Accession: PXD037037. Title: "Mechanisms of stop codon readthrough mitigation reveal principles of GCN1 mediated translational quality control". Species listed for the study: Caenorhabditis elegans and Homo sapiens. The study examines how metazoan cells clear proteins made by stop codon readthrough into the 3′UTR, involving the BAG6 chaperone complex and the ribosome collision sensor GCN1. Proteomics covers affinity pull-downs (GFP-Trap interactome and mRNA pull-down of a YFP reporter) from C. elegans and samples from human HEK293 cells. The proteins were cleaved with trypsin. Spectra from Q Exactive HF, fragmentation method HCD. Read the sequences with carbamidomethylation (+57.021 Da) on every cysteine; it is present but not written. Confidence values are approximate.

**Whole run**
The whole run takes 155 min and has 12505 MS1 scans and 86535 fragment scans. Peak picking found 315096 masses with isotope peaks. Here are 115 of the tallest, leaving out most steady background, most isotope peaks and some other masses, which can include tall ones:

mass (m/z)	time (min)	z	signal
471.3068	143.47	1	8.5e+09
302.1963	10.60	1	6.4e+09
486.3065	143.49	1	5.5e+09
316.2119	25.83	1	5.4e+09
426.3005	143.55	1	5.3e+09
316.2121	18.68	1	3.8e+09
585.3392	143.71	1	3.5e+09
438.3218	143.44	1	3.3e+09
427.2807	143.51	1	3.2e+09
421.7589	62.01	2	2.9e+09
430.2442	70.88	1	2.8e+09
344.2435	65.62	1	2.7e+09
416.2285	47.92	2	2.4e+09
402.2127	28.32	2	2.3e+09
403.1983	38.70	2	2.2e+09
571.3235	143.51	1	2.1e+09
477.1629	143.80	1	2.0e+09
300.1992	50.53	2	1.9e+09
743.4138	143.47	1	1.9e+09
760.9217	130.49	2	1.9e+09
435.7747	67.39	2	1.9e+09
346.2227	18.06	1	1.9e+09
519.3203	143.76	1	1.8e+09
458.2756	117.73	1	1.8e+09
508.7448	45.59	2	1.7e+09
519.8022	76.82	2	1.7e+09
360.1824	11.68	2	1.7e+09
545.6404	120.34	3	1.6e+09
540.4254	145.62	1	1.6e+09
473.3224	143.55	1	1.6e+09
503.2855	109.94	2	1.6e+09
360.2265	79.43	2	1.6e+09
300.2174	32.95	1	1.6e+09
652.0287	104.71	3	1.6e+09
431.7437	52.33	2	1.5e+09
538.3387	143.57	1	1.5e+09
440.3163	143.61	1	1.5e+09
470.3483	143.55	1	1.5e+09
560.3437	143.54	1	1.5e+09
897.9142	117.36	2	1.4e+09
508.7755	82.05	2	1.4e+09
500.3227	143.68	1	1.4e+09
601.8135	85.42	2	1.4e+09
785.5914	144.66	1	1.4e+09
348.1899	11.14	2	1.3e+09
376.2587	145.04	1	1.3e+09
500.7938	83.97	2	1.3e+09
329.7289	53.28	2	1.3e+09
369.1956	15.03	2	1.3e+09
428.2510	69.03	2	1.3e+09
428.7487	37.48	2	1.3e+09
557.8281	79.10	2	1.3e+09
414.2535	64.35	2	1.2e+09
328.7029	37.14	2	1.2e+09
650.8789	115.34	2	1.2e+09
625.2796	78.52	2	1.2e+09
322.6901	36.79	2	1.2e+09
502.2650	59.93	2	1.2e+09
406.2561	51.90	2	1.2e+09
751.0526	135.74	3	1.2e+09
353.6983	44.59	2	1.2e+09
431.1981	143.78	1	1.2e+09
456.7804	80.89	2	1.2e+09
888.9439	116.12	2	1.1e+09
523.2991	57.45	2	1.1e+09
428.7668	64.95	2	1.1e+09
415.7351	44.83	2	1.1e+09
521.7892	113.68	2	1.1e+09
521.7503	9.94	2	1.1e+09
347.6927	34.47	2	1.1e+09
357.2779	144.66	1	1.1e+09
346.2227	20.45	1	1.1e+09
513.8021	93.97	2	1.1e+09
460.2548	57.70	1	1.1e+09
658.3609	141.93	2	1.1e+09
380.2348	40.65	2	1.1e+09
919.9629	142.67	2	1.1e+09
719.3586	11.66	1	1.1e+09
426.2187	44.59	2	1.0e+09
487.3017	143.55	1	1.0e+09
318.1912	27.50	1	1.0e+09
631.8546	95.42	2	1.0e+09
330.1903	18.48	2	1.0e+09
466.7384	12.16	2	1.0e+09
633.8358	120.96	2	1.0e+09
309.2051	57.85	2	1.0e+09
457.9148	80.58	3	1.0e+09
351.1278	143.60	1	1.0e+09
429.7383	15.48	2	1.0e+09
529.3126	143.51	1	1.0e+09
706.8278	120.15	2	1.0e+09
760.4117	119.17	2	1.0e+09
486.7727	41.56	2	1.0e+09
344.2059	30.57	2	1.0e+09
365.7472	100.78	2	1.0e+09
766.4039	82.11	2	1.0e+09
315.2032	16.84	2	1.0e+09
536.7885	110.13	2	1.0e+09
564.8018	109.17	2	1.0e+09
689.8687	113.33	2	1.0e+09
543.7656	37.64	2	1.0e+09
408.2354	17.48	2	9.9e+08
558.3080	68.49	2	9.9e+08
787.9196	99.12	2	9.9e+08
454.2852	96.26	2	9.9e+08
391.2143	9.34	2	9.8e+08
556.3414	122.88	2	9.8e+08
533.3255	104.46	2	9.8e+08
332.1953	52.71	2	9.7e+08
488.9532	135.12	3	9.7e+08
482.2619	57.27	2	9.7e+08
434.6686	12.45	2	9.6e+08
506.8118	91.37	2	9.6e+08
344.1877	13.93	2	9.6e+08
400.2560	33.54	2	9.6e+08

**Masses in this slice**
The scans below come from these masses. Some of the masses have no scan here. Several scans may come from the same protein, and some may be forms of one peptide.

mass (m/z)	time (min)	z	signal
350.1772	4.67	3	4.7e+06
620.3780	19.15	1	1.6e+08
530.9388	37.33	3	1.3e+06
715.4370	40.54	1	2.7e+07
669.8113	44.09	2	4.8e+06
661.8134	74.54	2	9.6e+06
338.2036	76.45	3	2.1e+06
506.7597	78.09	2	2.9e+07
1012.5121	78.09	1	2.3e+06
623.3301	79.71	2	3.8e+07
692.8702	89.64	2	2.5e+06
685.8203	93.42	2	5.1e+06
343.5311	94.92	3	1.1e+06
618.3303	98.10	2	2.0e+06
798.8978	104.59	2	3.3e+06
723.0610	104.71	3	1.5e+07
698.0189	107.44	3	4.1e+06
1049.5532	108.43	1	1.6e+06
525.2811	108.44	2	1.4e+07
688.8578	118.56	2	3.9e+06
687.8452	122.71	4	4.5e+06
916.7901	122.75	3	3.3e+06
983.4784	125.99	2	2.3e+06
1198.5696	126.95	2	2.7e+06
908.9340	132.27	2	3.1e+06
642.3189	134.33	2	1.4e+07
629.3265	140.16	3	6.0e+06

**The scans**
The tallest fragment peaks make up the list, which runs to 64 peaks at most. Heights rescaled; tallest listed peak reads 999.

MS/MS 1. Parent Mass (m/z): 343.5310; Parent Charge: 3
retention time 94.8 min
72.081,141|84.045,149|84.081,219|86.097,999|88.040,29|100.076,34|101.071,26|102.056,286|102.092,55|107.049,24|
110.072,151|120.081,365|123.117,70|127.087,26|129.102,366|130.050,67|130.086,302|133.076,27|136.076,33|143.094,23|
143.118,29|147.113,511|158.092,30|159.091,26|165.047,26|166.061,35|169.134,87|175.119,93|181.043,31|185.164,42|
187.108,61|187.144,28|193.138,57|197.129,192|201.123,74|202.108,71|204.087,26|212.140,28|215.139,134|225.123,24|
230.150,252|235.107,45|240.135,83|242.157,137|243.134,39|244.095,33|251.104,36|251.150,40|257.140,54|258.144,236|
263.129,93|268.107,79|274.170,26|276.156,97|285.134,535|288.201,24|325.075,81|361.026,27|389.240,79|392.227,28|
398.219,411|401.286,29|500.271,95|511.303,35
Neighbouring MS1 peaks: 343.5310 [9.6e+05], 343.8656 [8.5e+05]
Peptide matches:
- FHLLELEK - 0.99
Source protein: Homeobox protein unc-62 (unc-62, Q9N5D6) (or a close relative)
Assigned peaks: imm E-H2O at 84.045, imm K-NH3 at 84.081, imm L/I at 86.097, imm E at 102.056, imm H at 110.072, imm F at 120.081, y1-H2O at 129.102, y1-NH3 at 130.086, y1 at 147.113, int LE-CO at 215.139, int LE-H2O at 225.123, int LE at 243.134, int HL at 251.150, a2 at 257.140, y2-H2O at 258.144, y2 at 276.156, b2 at 285.134, y3 at 389.240, b3 at 398.219, y4-H2O at 500.271, b4 at 511.303

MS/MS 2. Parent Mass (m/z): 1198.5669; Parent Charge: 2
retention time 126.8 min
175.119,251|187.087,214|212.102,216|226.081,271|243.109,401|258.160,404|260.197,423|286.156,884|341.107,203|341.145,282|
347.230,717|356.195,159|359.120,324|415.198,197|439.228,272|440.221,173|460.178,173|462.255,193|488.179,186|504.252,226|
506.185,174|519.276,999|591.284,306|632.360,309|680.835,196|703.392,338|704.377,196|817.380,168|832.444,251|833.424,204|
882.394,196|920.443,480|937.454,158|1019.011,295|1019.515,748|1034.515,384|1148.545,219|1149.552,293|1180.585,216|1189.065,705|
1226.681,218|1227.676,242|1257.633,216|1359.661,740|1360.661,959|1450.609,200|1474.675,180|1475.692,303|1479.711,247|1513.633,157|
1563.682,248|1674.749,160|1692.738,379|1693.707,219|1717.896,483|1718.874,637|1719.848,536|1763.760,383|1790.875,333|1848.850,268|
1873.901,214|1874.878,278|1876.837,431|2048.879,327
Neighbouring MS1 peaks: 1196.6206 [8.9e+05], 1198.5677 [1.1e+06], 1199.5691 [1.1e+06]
Peptide matches:
- ENDFVSSEQREEIEAIGDSIK picked at isotope +1 - 0.99
Source protein: Transmembrane GTPase fzo-1 (fzo-1, Q23424)
Assigned peaks: b2-H2O at 226.081, y2 at 260.197, b3-H2O at 341.107, y3 at 347.230, b3 at 359.120, y4 at 462.255, b4-H2O at 488.179, b4 at 506.185, y5 at 519.276, y6 at 632.360, y7 at 703.392, y8 at 832.444, b15²⁺ at 882.394, y18²⁺ at 1019.011, y18²⁺ 13C at 1019.515, precursor-H2O²⁺ at 1189.065, b12 at 1450.609, b13 at 1563.682, b14-H2O at 1674.749, b14 at 1692.738, b15 at 1763.760, y16 at 1790.875, a16 at 1848.850, b16 at 1876.837, b18 at 2048.879

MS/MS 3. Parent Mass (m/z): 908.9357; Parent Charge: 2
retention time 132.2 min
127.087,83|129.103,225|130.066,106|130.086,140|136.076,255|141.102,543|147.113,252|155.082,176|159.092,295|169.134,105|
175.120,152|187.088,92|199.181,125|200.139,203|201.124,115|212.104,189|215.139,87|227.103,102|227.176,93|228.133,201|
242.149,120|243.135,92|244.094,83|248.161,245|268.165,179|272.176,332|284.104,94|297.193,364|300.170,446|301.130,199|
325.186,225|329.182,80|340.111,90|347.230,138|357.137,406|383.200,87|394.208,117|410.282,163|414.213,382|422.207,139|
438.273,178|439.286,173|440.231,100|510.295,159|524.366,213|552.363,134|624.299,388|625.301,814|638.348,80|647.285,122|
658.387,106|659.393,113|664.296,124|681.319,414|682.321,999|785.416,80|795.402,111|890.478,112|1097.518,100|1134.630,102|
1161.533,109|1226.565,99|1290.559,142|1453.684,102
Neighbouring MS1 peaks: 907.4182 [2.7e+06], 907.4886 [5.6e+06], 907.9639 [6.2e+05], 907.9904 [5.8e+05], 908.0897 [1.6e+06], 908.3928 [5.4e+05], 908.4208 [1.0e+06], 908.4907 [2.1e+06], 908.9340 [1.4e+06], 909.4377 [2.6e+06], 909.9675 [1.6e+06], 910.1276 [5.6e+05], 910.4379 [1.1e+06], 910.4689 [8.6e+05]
Peptide matches:
- IWNLENDM[Oxidation]FQYVTK - 0.99
Source protein: Transmembrane GTPase fzo-1 (fzo-1, Q23424)
Assigned peaks: y1-H2O at 129.103, y1-NH3 at 130.086, imm Y at 136.076, y1 at 147.113, imm W at 159.092, y2 at 248.161, a2 at 272.176, b2 at 300.170, y3 at 347.230, b3 at 414.213, y4 at 510.295, y5 at 638.348, y6 at 785.416, y9-CH4SO at 1097.518, y9 at 1161.533, y10-CH4SO at 1226.565, y10 at 1290.559

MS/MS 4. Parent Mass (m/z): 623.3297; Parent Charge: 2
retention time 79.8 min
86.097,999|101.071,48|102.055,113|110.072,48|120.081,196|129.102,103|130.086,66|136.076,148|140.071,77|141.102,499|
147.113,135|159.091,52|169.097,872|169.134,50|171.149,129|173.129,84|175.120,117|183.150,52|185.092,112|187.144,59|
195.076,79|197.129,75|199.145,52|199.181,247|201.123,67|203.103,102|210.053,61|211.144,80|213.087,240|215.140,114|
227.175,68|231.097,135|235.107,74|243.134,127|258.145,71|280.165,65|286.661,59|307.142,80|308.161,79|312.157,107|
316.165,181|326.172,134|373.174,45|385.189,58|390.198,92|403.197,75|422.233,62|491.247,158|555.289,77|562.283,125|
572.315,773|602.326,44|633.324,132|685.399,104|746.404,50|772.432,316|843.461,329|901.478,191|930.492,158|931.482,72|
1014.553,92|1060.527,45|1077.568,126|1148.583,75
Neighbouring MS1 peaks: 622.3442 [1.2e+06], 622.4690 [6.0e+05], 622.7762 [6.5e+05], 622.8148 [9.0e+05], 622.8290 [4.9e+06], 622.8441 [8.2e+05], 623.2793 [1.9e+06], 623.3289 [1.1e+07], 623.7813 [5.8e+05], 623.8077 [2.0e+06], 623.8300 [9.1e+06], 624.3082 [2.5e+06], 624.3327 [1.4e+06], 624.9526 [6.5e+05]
Peptide matches:
- PAFSPLAATNEK - 0.99
Source protein: Uncharacterized protein (CELE_F18C5.10, Q8MQ73)
Assigned peaks: imm L/I at 86.097, imm E at 102.055, imm F at 120.081, y1-H2O at 129.102, y1-NH3 at 130.086, a2 at 141.102, y1 at 147.113, b2 at 169.097, int PL-CO at 183.150, int SP at 185.092, int PL at 211.144, int FS at 235.107, y2-H2O at 258.145, y6-H2O²⁺ at 308.161, b3 at 316.165, y3-NH3 at 373.174, b4-H2O at 385.189, y3 at 390.198, b4 at 403.197, y8²⁺ at 422.233, y4 at 491.247, y5 at 562.283, y6 at 633.324, y7 at 746.404, y8 at 843.461, y9 at 930.492, y10-NH3 at 1060.527, y10 at 1077.568

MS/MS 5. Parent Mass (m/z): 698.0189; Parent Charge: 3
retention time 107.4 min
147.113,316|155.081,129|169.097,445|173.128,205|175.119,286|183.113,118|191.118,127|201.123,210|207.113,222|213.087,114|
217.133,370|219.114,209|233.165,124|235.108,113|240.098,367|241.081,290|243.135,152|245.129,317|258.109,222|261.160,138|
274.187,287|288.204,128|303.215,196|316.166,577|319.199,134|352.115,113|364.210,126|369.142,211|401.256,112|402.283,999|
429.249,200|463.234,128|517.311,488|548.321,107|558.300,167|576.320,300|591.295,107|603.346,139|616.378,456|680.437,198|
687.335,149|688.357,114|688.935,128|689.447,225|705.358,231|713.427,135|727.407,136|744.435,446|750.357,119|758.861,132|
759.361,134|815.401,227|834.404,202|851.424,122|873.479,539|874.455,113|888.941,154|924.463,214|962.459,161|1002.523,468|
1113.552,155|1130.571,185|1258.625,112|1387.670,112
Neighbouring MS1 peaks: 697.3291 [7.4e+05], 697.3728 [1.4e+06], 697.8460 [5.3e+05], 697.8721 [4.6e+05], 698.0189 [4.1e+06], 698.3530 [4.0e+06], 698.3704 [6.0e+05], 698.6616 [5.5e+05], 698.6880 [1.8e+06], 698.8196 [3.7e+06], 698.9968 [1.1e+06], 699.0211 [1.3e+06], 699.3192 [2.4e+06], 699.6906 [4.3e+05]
Peptide matches:
- FPAFLEEQQEEQVDVRK - 0.95
Source protein: dolichyl-P-Man:Man5GlcNAc2-PP-dolichol alpha-1,3-mannosyltransferase (algn-3, E5QCI3)
Assigned peaks: y1 at 147.113, int PA at 169.097, int AF-CO at 191.118, a2 at 217.133, int AF at 219.114, int FL-CO at 233.165, int EQ-H2O at 240.098, int LE at 243.135, b2 at 245.129, int EQ at 258.109, int FL at 261.160, y2 at 303.215, b3 at 316.166, y6-NH3²⁺ at 364.210, y3 at 402.283, int PAFL at 429.249, b4 at 463.234, y4 at 517.311, a5 at 548.321, b5-H2O at 558.300, b5 at 576.320, y5 at 616.378, int PAFLEE at 687.335, b6 at 705.358, y6-NH3 at 727.407, y6 at 744.435, y12-NH3²⁺ at 750.357, y12²⁺ at 758.861, y12²⁺ 13C at 759.361, y13²⁺ at 815.401, b7 at 834.404, y7 at 873.479, y14²⁺ at 888.941, y15²⁺ at 924.463, b8 at 962.459, y8 at 1002.523, y9-NH3 at 1113.552, y9 at 1130.571, y10 at 1258.625, y11 at 1387.670

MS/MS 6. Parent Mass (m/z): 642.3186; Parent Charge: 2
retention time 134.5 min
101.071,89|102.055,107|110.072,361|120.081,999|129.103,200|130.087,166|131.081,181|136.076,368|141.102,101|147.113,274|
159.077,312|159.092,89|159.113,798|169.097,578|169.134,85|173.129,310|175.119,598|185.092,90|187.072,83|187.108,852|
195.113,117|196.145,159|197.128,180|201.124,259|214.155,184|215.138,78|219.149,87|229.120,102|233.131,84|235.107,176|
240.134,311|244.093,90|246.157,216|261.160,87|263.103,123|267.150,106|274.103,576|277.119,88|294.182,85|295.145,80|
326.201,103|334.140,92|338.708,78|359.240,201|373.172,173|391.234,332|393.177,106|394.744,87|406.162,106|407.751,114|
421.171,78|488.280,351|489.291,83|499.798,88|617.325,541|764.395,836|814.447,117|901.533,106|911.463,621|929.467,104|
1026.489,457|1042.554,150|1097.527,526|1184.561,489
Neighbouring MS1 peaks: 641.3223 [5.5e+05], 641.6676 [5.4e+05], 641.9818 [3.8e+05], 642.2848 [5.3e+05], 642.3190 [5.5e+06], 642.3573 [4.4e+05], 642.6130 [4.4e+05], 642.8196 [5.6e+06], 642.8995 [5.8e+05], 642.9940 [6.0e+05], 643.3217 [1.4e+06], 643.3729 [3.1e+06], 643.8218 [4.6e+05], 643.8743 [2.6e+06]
Peptide matches:
- VSADFFEEIAR - 0.99
Source protein: Transmembrane GTPase fzo-1 (fzo-1, Q23424)
Assigned peaks: imm E at 102.055, imm F at 120.081, int SA-CO at 131.081, int SA at 159.077, a2 at 159.113, b2-H2O at 169.097, y1 at 175.119, int AD at 187.072, b2 at 187.108, int DF-CO at 235.107, b3-H2O at 240.134, y2 at 246.157, int DF at 263.103, int FF-CO at 267.150, int SAD at 274.103, int FE at 277.119, int FF at 295.145, int ADF at 334.140, y3 at 359.240, b4 at 373.172, int FEE at 406.162, int SADF at 421.171, y4 at 488.280, y5 at 617.325, y6 at 764.395, y7 at 911.463, y8 at 1026.489, y9 at 1097.527, y10 at 1184.561

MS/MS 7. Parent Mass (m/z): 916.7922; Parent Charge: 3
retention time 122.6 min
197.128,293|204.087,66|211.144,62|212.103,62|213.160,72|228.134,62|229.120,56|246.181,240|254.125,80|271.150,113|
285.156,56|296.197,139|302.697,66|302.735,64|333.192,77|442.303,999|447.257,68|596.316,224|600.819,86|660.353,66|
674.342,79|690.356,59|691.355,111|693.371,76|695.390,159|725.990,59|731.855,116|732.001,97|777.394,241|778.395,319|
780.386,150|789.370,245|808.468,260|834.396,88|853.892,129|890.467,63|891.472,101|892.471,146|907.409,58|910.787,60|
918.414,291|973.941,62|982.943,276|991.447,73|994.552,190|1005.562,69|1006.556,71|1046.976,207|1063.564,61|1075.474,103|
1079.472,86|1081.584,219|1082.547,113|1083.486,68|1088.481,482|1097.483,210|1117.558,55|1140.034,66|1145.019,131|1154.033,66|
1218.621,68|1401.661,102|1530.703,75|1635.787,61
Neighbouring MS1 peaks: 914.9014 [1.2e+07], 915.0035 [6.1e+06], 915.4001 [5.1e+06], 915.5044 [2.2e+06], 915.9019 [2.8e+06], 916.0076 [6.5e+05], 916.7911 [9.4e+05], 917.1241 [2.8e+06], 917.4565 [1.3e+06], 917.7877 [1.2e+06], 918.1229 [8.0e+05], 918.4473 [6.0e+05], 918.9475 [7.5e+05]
Peptide matches:
- NRPIDVIWSHEDDEEEQTIPVVK - 0.99
Source protein: Uncharacterized protein (CELE_F18C5.10, Q8MQ73)
Assigned peaks: int PV at 197.128, int PI at 211.144, int VI at 213.160, int ID at 229.120, y2 at 246.181, b2-NH3 at 254.125, b2 at 271.150, int PVV at 296.197, y4 at 442.303, b5 at 596.316, b10-H2O²⁺ at 600.819, b11²⁺ at 674.342, b6 at 695.390, b12²⁺ at 731.855, b13²⁺ at 789.370, b7 at 808.468, y14²⁺ at 834.396, b14²⁺ at 853.892, precursor-H2O³⁺ at 910.787, b15²⁺ at 918.414, b16-H2O²⁺ at 973.941, b16²⁺ at 982.943, b8 at 994.552, b17²⁺ at 1046.976, b9-H2O at 1063.564, b9 at 1081.584, b18-H2O²⁺ at 1088.481, b18²⁺ at 1097.483, b19-H2O²⁺ at 1145.019, b19²⁺ at 1154.033, b10 at 1218.621, y12 at 1401.661, y13 at 1530.703

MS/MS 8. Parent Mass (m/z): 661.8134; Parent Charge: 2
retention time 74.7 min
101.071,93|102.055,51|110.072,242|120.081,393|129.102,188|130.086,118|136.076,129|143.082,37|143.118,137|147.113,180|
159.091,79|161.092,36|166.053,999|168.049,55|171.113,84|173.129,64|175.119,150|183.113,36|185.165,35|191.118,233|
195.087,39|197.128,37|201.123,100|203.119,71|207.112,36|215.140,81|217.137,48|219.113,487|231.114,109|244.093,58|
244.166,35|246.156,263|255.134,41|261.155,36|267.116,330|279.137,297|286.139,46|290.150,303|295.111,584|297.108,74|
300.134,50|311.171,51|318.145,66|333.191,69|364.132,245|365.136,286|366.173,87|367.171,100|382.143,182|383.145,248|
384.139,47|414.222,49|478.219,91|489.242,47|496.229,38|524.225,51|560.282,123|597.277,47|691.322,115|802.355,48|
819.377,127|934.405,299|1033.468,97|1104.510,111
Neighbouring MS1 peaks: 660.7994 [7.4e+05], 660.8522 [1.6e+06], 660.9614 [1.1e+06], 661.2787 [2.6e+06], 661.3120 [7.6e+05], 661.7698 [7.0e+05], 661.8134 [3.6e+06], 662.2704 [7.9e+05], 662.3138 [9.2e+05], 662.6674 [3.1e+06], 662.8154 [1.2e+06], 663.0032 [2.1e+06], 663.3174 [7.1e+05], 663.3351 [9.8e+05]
Peptide matches:
- FAAVDQMAQDAR - 0.99
Source protein: Uncharacterized protein (CELE_F18C5.10, Q8MQ73)
Assigned peaks: imm Q at 101.071, imm F at 120.081, y1 at 175.119, a2 at 191.118, b2 at 219.113, y2 at 246.156, int AVD at 286.139, b3 at 290.150, y4 at 489.242, y5 at 560.282, y6 at 691.322, y7-NH3 at 802.355, y7 at 819.377, y8 at 934.405, y9 at 1033.468, y10 at 1104.510

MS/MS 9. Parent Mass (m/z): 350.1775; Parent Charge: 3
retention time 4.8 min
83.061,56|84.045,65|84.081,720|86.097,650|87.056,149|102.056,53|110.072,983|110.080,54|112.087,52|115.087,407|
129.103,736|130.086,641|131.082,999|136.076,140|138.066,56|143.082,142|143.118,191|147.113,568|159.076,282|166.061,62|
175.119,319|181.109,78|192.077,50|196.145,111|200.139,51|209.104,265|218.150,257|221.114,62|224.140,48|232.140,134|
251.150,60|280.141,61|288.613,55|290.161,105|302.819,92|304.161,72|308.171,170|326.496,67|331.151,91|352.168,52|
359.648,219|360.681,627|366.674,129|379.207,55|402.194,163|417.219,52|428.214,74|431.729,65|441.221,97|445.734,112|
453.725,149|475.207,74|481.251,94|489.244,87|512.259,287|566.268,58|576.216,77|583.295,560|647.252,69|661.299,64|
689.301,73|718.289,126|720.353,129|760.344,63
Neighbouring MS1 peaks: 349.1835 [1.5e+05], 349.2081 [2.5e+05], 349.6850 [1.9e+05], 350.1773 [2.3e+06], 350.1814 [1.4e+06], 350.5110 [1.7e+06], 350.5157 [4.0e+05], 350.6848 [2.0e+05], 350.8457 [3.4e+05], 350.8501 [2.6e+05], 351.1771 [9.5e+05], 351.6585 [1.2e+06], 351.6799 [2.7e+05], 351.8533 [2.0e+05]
Peptide matches: unassigned

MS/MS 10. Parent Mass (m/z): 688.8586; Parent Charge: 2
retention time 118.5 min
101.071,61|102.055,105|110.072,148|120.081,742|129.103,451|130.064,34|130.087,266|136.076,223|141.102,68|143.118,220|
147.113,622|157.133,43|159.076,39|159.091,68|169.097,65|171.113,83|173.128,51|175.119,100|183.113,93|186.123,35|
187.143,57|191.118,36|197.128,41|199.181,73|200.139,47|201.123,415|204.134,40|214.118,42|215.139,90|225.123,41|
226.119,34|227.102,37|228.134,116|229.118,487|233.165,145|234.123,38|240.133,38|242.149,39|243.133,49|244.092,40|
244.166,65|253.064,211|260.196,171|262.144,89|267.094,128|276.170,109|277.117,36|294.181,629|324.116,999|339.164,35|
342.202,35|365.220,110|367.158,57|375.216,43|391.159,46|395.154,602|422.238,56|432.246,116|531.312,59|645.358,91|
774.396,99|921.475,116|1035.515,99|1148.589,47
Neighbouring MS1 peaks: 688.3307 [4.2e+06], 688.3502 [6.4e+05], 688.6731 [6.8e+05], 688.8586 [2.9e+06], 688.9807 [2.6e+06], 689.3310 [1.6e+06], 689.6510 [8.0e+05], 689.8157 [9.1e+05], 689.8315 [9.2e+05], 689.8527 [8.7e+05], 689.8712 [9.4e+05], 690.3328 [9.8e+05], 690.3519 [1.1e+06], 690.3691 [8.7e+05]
Peptide matches:
- VELNFENVGDIK - 0.99
Source protein: LIM zinc-binding domain-containing protein (tag-273, A0A061AD47)
Assigned peaks: imm E at 102.055, imm F at 120.081, y1-H2O at 129.103, y1-NH3 at 130.087, y1 at 147.113, a2 at 201.123, b2 at 229.118, y2 at 260.196, b3 at 342.202, int NFE at 391.159, y4 at 432.246, y5 at 531.312, y6 at 645.358, y7 at 774.396, y8 at 921.475, y9 at 1035.515, y10 at 1148.589

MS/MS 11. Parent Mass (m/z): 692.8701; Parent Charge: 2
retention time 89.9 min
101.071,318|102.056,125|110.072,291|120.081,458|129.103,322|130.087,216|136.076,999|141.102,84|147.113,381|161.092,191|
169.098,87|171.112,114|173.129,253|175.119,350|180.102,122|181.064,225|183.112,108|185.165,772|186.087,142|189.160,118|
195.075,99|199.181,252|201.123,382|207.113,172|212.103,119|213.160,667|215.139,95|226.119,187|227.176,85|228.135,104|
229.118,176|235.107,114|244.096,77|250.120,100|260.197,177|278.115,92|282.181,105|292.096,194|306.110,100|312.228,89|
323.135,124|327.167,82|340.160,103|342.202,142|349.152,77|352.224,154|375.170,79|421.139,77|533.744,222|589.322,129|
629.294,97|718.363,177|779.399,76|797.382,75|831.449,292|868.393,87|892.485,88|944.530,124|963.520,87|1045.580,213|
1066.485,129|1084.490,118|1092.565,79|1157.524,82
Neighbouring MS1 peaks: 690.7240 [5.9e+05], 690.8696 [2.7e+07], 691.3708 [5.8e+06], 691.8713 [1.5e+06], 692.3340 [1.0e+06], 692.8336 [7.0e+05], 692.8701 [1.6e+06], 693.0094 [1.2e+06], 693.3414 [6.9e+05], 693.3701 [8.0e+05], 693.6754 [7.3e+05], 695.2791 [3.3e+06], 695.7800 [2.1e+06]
Peptide matches:
- NPQTIIEAEEIK - 0.99
Source protein: Alpha,alpha-trehalose-phosphate synthase [UDP-forming] 1 (tps-1, Q7YZT6)
Assigned peaks: imm Q at 101.071, imm E at 102.056, y1-H2O at 129.103, y1-NH3 at 130.087, y1 at 147.113, b2-NH3 at 195.075, b2 at 212.103, y2 at 260.197, b3-NH3 at 323.135, b3 at 340.160, y5 at 589.322, y6 at 718.363, b7-NH3 at 779.399, y7 at 831.449, y8 at 944.530, y9 at 1045.580

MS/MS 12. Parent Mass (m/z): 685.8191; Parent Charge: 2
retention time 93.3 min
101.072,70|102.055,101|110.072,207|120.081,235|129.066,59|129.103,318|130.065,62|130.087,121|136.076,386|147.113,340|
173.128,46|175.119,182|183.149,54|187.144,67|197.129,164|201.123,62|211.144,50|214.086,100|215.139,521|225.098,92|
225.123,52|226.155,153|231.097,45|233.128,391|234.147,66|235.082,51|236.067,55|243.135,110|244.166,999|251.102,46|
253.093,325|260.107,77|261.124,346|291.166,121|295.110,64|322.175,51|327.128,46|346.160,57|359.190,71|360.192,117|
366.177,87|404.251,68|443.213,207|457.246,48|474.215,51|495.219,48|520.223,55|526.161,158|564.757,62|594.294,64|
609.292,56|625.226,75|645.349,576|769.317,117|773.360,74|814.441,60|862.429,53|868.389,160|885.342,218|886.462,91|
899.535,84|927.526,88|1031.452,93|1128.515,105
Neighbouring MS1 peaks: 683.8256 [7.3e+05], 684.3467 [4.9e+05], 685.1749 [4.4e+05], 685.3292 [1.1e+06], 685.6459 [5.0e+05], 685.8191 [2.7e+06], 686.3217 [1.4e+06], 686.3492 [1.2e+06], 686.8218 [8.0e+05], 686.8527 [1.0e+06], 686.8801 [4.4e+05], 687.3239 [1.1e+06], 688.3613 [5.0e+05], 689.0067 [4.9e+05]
Peptide matches:
- ELPYVCSYDPK - 0.99
Source protein: C-type lectin domain-containing protein (clec-85, Q95XX2)
Assigned peaks: a1 at 102.055, y1-H2O at 129.103, y1-NH3 at 130.087, imm Y at 136.076, y1 at 147.113, a2 at 215.139, b2-H2O at 225.123, y2-H2O at 226.155, b2 at 243.135, y2 at 244.166, b3-H2O at 322.175, y3 at 359.190, int PYV at 360.192, int PYVC at 520.223, int CSYD at 526.161, y9²⁺ at 564.757, y5 at 609.292, y6 at 769.317, y7 at 868.389, y8 at 1031.452, y9 at 1128.515

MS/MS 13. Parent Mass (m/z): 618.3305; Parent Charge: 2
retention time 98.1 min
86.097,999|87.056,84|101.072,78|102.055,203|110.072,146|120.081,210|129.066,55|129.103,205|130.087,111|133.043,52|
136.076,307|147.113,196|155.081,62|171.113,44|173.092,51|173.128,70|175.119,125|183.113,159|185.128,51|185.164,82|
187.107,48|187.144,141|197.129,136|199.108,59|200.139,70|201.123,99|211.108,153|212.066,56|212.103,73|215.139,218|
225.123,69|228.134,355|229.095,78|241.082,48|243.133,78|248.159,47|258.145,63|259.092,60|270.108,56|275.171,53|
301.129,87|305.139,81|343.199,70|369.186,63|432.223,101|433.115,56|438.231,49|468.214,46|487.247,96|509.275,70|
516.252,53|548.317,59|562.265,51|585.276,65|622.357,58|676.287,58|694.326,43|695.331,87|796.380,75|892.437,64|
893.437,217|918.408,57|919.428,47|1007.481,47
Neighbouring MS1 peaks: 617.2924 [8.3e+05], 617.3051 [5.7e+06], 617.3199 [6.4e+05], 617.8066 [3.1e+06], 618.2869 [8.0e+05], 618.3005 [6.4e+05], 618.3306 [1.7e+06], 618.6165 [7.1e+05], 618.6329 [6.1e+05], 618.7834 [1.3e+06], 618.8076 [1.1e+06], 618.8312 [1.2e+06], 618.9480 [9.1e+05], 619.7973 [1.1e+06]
Peptide matches:
- ELEELIAYQK - 0.99
Source protein: Serine/threonine-protein kinase SULU (kin-18, P46549)
Assigned peaks: imm L/I at 86.097, imm Q at 101.072, a1 at 102.055, y1-H2O at 129.103, y1-NH3 at 130.087, imm Y at 136.076, y1 at 147.113, a2 at 215.139, b2-H2O at 225.123, b2 at 243.133, y2-NH3 at 258.145, y2 at 275.171, y3 at 438.231, y4 at 509.275, y5 at 622.357

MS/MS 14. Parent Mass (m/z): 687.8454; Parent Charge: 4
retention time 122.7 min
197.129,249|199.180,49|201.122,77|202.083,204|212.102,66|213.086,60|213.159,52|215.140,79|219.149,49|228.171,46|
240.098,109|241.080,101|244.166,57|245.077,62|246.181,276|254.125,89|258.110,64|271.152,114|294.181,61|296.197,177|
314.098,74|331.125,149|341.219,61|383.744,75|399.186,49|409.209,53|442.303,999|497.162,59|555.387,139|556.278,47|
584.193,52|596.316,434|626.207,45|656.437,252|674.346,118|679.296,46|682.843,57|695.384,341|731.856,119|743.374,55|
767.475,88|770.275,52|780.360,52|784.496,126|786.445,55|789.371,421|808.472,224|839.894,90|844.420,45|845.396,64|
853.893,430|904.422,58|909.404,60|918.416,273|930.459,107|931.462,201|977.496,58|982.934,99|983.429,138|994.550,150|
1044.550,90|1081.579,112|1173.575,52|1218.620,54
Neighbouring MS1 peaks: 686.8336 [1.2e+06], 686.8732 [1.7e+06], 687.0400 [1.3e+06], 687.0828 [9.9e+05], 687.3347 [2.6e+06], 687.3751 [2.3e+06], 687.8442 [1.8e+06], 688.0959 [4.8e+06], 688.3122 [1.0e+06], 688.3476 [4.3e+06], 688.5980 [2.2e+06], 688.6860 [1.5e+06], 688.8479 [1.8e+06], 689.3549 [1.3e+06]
The same neutral mass as scan 7, in a different charge state and at about the same time. The peaks in common include that scan's b11²⁺, b12²⁺, b13²⁺, b14²⁺, b15²⁺, b16²⁺, y2 and y4.
Peptide matches:
- NRPIDVIWSHEDDEEEQTIPVVK - 0.99
Source protein: Uncharacterized protein (CELE_F18C5.10, Q8MQ73)
Assigned peaks: int PV at 197.129, int VI at 213.159, int TI at 215.140, y2-H2O at 228.171, int EQ-H2O at 240.098, int ED at 245.077, y2 at 246.181, b2-NH3 at 254.125, int EQ at 258.110, b2 at 271.152, int PVV at 296.197, y7-H2O²⁺ at 383.744, y4 at 442.303, int HEDD at 497.162, y5 at 555.387, b5 at 596.316, y6 at 656.437, b11²⁺ at 674.346, b6 at 695.384, b12²⁺ at 731.856, y7-NH3 at 767.475, b13-H2O²⁺ at 780.360, y7 at 784.496, b13²⁺ at 789.371, b7 at 808.472, b14²⁺ at 853.893, b15-H2O²⁺ at 909.404, b15²⁺ at 918.416, b16²⁺ at 982.934, b16²⁺ 13C at 983.429, b8 at 994.550, b9 at 1081.579
Likely co-fragmented peptide: SNELSTSVFDFK/2 at m/z 687.33, with b2 at 202.083, y2 at 294.181, b3 at 331.125, y3 at 409.209, y4 at 556.278, y8 at 930.459

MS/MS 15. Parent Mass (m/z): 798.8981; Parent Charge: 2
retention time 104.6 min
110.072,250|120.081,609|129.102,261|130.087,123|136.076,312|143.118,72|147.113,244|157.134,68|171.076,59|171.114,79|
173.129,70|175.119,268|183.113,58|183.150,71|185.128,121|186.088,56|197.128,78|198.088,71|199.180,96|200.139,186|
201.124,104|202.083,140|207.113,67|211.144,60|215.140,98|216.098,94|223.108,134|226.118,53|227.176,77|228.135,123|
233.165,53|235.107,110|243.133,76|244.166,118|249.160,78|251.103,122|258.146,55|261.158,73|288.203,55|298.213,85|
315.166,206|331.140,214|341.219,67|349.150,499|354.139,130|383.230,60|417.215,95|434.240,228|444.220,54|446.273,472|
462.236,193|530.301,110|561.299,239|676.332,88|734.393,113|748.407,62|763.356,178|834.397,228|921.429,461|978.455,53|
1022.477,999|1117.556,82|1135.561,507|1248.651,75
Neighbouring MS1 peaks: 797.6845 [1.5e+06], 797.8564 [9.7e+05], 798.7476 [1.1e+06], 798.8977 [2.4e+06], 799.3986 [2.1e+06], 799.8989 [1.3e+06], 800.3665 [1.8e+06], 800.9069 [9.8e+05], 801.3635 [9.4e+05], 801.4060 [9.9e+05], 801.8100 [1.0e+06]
Peptide matches:
- FSNLLTSASDDGTIR - 0.99
Source protein: Probable cytosolic iron-sulfur protein assembly protein CIAO1 homolog (Y18D10A.9, Q9XW12)
Assigned peaks: imm F at 120.081, y1 at 175.119, int LT-H2O at 197.128, int LL-CO at 199.180, int NL-CO at 200.139, int SN at 202.083, a2 at 207.113, int LT at 215.140, int LL at 227.176, int NL at 228.135, b2 at 235.107, y2 at 288.203, int SNL at 315.166, b3-H2O at 331.140, int NLL at 341.219, b3 at 349.150, a4 at 434.240, b4-H2O at 444.220, y4 at 446.273, b4 at 462.236, y5 at 561.299, y6 at 676.332, y7 at 763.356, y8 at 834.397, y9 at 921.429, y10 at 1022.477, y11-H2O at 1117.556, y11 at 1135.561, y12 at 1248.651

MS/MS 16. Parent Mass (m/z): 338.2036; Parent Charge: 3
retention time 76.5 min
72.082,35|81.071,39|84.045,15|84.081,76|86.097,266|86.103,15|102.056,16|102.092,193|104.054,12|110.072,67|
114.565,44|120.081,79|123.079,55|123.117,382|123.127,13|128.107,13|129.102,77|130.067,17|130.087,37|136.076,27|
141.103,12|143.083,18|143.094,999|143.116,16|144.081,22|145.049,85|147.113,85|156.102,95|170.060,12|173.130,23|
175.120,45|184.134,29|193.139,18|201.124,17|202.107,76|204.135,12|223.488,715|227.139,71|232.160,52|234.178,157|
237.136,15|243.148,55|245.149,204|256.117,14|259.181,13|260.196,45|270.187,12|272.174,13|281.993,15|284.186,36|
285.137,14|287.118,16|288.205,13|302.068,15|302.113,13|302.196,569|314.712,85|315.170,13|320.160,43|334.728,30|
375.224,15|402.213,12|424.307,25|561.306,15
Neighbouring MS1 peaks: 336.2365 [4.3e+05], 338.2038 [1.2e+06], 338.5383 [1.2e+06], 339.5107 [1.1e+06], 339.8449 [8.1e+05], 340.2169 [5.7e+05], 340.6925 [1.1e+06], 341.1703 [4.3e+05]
Peptide matches: no reliable match

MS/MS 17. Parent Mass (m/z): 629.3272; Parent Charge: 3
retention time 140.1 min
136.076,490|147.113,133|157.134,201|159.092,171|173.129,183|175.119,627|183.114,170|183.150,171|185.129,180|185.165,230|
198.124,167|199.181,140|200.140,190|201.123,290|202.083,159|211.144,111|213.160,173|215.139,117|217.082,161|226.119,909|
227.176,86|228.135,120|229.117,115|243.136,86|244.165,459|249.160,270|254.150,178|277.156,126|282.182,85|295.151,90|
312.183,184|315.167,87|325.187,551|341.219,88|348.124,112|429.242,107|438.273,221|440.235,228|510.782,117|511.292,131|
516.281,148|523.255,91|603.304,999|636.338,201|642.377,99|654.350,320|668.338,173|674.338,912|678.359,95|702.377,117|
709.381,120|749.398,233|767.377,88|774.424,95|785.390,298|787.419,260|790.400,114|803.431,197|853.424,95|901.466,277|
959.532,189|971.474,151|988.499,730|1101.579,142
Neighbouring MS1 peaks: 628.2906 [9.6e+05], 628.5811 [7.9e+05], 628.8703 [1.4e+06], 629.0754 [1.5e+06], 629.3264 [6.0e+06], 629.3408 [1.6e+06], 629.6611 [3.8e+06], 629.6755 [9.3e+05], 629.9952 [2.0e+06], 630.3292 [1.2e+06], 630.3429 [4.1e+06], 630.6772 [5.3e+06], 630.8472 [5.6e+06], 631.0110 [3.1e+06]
Peptide matches:
- PQVLSEMISNLAYQHR - 0.99
Source protein: Proteasome subunit beta type-3 (pbs-3, Q23237)
Assigned peaks: imm Y at 136.076, int LA-CO at 157.134, int LS-CO at 173.129, y1 at 175.119, int LS-H2O at 183.114, int LA at 185.129, int VL-CO at 185.165, a2 at 198.124, int QV-CO at 200.140, int LS at 201.123, int SN at 202.083, int VL at 213.160, int SE at 217.082, b2 at 226.119, int QV at 228.135, y2-NH3 at 295.151, y2 at 312.183, int ISN at 315.167, b3 at 325.187, int QVL at 341.219, int SEM at 348.124, b4 at 438.273, y3 at 440.235, y4 at 603.304, b6-H2O at 636.338, b6 at 654.350, y5 at 674.338, b7-H2O at 767.377, b7 at 785.390, y6 at 787.419, y7 at 901.466, y8-NH3 at 971.474, y8 at 988.499, y9 at 1101.579

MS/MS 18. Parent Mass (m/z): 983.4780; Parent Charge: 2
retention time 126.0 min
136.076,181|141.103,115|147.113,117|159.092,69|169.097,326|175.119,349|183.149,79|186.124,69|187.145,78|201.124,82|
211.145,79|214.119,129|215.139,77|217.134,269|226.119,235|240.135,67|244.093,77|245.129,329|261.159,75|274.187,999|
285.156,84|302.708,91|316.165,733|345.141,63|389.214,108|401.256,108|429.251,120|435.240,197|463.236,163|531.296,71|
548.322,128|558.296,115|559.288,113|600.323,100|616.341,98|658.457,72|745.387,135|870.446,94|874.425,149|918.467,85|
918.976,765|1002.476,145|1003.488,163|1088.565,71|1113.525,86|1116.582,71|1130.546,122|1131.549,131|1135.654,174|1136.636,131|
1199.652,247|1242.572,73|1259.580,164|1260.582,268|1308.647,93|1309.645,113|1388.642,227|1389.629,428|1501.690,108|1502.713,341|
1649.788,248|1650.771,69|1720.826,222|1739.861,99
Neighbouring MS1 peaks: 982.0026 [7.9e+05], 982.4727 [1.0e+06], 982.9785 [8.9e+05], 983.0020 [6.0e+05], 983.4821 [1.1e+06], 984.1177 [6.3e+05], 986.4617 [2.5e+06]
Peptide matches:
- FPAFLEEQQEEQVDVR picked at isotope +2 - 0.99
Source protein: dolichyl-P-Man:Man5GlcNAc2-PP-dolichol alpha-1,3-mannosyltransferase (algn-3, E5QCI3)
Assigned peaks: y1 at 175.119, a2 at 217.134, b2 at 245.129, y2 at 274.187, b3 at 316.165, y3 at 389.214, int PAFL at 429.251, a4 at 435.240, b4 at 463.236, int PAFLE at 558.296, y5 at 616.341, y6 at 745.387, y7 at 874.425, y8 at 1002.476, y9-NH3 at 1113.525, y9 at 1130.546, y9 13C at 1131.549, y10-NH3 at 1242.572, y10 at 1259.580, y10 13C at 1260.582, y11 at 1388.642, y12 at 1501.690

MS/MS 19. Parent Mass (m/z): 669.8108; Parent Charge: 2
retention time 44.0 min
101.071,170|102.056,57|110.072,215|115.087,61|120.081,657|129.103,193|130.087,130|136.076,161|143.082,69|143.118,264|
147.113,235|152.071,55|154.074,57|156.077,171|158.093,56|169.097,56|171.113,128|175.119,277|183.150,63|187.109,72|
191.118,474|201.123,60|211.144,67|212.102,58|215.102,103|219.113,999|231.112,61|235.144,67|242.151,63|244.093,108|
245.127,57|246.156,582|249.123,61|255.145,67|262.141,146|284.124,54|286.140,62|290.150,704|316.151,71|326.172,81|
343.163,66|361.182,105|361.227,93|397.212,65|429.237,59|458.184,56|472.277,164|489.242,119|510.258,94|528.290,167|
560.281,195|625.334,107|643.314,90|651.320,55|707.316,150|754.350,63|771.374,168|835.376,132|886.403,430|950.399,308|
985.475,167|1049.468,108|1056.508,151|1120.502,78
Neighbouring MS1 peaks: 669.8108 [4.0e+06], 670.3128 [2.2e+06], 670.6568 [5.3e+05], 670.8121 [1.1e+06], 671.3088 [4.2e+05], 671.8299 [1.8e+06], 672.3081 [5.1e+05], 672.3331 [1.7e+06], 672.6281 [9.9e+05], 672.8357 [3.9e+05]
Against scan 8, this peptide measures about 15.99 Da heavier. Recurring here: scan 8's b2, b3, y1, y2, y4 and y5. Moved by the same mass: that scan's y6 to 707.316, y7 to 835.376, y8 to 950.399, y9 to 1049.468, y10 to 1120.502.
Peptide matches:
- FAAVDQM[Oxidation]AQDAR - 0.99
Source protein: Uncharacterized protein (CELE_F18C5.10, Q8MQ73)
Assigned peaks: imm Q at 101.071, int AA-CO at 115.087, imm F at 120.081, int AA at 143.082, int AV-CO at 143.118, y1-NH3 at 158.093, int AV at 171.113, y1 at 175.119, int VD-CO at 187.109, a2 at 191.118, int VD at 215.102, b2 at 219.113, int AAV at 242.151, int DQ at 244.093, y2 at 246.156, int AVD at 286.140, b3 at 290.150, int VDQ at 343.163, y3 at 361.182, y4 at 489.242, y5 at 560.281, y6-CH4SO at 643.314, y6 at 707.316, y7-CH4SO at 771.374, y7 at 835.376, y8-CH4SO at 886.403, y8 at 950.399, y9-CH4SO at 985.475, y9 at 1049.468, y10-CH4SO at 1056.508, y10 at 1120.502

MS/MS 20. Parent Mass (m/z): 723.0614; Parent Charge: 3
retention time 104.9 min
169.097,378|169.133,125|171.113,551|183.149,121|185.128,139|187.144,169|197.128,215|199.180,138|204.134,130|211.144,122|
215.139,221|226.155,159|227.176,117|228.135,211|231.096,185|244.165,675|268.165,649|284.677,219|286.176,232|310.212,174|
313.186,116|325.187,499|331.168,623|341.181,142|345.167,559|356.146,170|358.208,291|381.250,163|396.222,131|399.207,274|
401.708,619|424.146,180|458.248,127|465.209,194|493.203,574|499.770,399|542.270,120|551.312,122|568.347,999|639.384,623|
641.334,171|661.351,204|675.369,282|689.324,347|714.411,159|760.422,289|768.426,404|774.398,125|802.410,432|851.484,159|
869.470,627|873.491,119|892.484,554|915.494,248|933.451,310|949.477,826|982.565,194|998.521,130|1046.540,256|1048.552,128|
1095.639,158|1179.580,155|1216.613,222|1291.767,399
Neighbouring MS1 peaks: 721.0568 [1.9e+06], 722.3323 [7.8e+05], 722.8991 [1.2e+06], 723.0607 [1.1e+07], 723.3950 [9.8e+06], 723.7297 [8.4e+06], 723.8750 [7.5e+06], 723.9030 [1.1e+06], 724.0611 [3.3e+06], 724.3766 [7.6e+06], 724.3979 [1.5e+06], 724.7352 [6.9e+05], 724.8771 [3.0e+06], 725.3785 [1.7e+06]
Peptide matches: unidentified

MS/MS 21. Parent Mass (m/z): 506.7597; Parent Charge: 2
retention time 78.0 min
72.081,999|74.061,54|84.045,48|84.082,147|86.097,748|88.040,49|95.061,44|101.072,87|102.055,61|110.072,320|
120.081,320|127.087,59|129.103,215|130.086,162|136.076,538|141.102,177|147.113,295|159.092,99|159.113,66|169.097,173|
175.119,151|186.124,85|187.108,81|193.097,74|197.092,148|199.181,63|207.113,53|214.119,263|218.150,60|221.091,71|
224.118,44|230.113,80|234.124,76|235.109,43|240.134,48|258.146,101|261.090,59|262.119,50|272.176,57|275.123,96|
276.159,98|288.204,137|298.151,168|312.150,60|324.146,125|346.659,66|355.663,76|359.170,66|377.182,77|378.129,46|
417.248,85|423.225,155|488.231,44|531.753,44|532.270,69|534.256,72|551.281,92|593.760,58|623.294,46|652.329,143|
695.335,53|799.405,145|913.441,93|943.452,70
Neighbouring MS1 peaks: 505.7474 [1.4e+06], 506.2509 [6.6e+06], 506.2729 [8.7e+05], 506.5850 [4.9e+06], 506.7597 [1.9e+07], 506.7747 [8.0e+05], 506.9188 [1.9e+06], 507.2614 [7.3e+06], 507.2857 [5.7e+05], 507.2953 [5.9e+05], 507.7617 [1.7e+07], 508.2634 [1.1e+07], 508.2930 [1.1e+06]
Peptide matches:
- VNFTQFEK - 0.99
Source protein: Transmembrane GTPase fzo-1 (fzo-1, Q23424)
Assigned peaks: imm V at 72.081, imm T at 74.061, imm E-H2O at 84.045, imm K-NH3 at 84.082, imm Q at 101.072, imm E at 102.055, imm F at 120.081, y1-H2O at 129.103, y1-NH3 at 130.086, y1 at 147.113, a2 at 186.124, b2-NH3 at 197.092, b2 at 214.119, y2-H2O at 258.146, y2 at 276.159, int FTQ-H2O at 359.170, int FTQ at 377.182, y3 at 423.225, y4-NH3 at 534.256, y4 at 551.281, y5 at 652.329, y6 at 799.405, y7 at 913.441

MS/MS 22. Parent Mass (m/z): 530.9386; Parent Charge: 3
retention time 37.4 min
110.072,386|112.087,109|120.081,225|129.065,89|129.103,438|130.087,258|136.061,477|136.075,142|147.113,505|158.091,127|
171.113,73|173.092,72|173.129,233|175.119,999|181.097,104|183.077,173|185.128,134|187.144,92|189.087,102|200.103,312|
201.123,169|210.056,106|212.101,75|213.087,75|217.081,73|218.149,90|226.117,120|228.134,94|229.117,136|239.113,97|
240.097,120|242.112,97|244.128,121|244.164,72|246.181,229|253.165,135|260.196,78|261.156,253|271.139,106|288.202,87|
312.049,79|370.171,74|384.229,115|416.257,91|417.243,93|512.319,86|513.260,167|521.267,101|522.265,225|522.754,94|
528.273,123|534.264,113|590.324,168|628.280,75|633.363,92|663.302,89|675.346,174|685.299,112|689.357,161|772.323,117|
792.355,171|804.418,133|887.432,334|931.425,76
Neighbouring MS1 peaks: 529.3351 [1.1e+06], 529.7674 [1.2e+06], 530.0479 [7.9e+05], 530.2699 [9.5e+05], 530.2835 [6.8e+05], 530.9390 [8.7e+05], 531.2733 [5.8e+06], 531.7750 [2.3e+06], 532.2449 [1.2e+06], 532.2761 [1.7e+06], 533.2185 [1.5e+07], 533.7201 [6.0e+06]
Peptide matches:
- SLVHTLPASGDSNHR - 0.80
Source protein: Transmembrane GTPase fzo-1 (fzo-1, Q23424), if the peptide is right
Assigned peaks: imm H at 110.072, imm R-NH3 at 112.087, y1-NH3 at 158.091, a2 at 173.129, y1 at 175.119, b2 at 201.123, y4 at 513.260, y5 at 628.280, b6-H2O at 633.363, y6 at 685.299, y7 at 772.323

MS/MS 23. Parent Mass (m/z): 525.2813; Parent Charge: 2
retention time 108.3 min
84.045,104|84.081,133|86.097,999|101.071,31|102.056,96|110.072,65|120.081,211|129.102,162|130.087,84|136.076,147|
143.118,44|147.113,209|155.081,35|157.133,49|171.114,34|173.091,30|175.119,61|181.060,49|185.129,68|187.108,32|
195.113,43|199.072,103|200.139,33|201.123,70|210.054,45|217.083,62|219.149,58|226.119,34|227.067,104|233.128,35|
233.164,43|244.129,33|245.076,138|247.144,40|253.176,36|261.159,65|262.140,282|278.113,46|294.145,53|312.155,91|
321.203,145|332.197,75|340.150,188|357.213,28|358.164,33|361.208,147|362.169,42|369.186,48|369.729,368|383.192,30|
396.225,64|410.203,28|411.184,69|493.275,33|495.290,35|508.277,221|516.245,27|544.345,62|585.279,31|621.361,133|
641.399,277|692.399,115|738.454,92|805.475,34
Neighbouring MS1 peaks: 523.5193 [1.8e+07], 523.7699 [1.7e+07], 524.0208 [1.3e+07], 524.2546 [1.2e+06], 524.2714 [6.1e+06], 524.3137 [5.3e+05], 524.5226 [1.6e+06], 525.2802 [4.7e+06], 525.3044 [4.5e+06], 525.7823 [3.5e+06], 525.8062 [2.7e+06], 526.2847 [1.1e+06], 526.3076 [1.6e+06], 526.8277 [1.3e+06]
Peptide matches:
- EDLAIFVDK - 0.99
Source protein: Transmembrane GTPase fzo-1 (fzo-1, Q23424)
Assigned peaks: imm E-H2O at 84.045, imm K-NH3 at 84.081, imm L/I at 86.097, a1 at 102.056, imm F at 120.081, y1-H2O at 129.102, y1-NH3 at 130.087, y1 at 147.113, int LA-CO at 157.133, int LA at 185.129, a2 at 217.083, int FV-CO at 219.149, b2-H2O at 227.067, int IF-CO at 233.164, y2-H2O at 244.129, b2 at 245.076, int FV at 247.144, int IF at 261.159, y2 at 262.140, int AIF at 332.197, b3-H2O at 340.150, b3 at 358.164, y3 at 361.208, int FVD at 362.169, b4-H2O at 411.184, y4 at 508.277, y5 at 621.361, y6 at 692.399, y7 at 805.475

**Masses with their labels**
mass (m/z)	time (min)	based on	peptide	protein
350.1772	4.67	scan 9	unassigned	-
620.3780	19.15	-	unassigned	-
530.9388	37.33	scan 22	SLVHTLPASGDSNHR (uncertain)	fzo-1, if the peptide is right
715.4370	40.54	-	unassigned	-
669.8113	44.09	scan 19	FAAVDQM[Oxidation]AQDAR	Uncharacterized protein (Q8MQ73)
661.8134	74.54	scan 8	FAAVDQMAQDAR	Uncharacterized protein (Q8MQ73)
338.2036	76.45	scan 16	unassigned	-
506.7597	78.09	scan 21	VNFTQFEK	fzo-1
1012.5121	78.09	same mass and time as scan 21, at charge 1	VNFTQFEK	fzo-1
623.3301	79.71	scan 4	PAFSPLAATNEK	Uncharacterized protein (Q8MQ73)
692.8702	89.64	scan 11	NPQTIIEAEEIK	tps-1
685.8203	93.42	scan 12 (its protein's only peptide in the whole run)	ELPYVCSYDPK	clec-85 (rests on one peptide)
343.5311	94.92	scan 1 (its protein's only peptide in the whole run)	FHLLELEK	unc-62 (or a close relative) (rests on one peptide)
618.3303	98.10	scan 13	ELEELIAYQK	kin-18
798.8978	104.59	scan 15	FSNLLTSASDDGTIR	Y18D10A.9
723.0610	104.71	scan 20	unassigned	-
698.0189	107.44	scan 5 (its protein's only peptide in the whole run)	FPAFLEEQQEEQVDVRK	algn-3 (rests on one peptide)
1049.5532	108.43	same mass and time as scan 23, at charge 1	EDLAIFVDK	fzo-1
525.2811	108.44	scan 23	EDLAIFVDK	fzo-1
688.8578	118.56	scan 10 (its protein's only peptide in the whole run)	VELNFENVGDIK	tag-273 (rests on one peptide)
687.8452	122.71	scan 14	NRPIDVIWSHEDDEEEQTIPVVK	Uncharacterized protein (Q8MQ73)
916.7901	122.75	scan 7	NRPIDVIWSHEDDEEEQTIPVVK	Uncharacterized protein (Q8MQ73)
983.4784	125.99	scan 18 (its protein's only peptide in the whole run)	FPAFLEEQQEEQVDVR picked at isotope +2	algn-3 (rests on one peptide)
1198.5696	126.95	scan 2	ENDFVSSEQREEIEAIGDSIK picked at isotope +1	fzo-1
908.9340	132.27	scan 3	IWNLENDM[Oxidation]FQYVTK	fzo-1
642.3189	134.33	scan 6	VSADFFEEIAR	fzo-1
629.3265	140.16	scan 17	PQVLSEMISNLAYQHR	pbs-3

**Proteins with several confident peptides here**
- Scans 2, 3, 6, 21 and 23: 5 peptides of Transmembrane GTPase fzo-1 (fzo-1, Q23424). These scans cover residues 70-90, 416-423, 440-450, 474-482 and 500-513 of its 774 residues. Scan 22 may belong here too.
- Scans 4, 7, 8, 14 and 19: 3 peptides of Uncharacterized protein (CELE_F18C5.10, Q8MQ73). These scans cover residues 2-36 and 76-87 of its 292 residues.
- Scans 5 and 18: 2 peptides of dolichyl-P-Man:Man5GlcNAc2-PP-dolichol alpha-1,3-mannosyltransferase (algn-3, E5QCI3). These scans cover residues 449-465 of its 634 residues.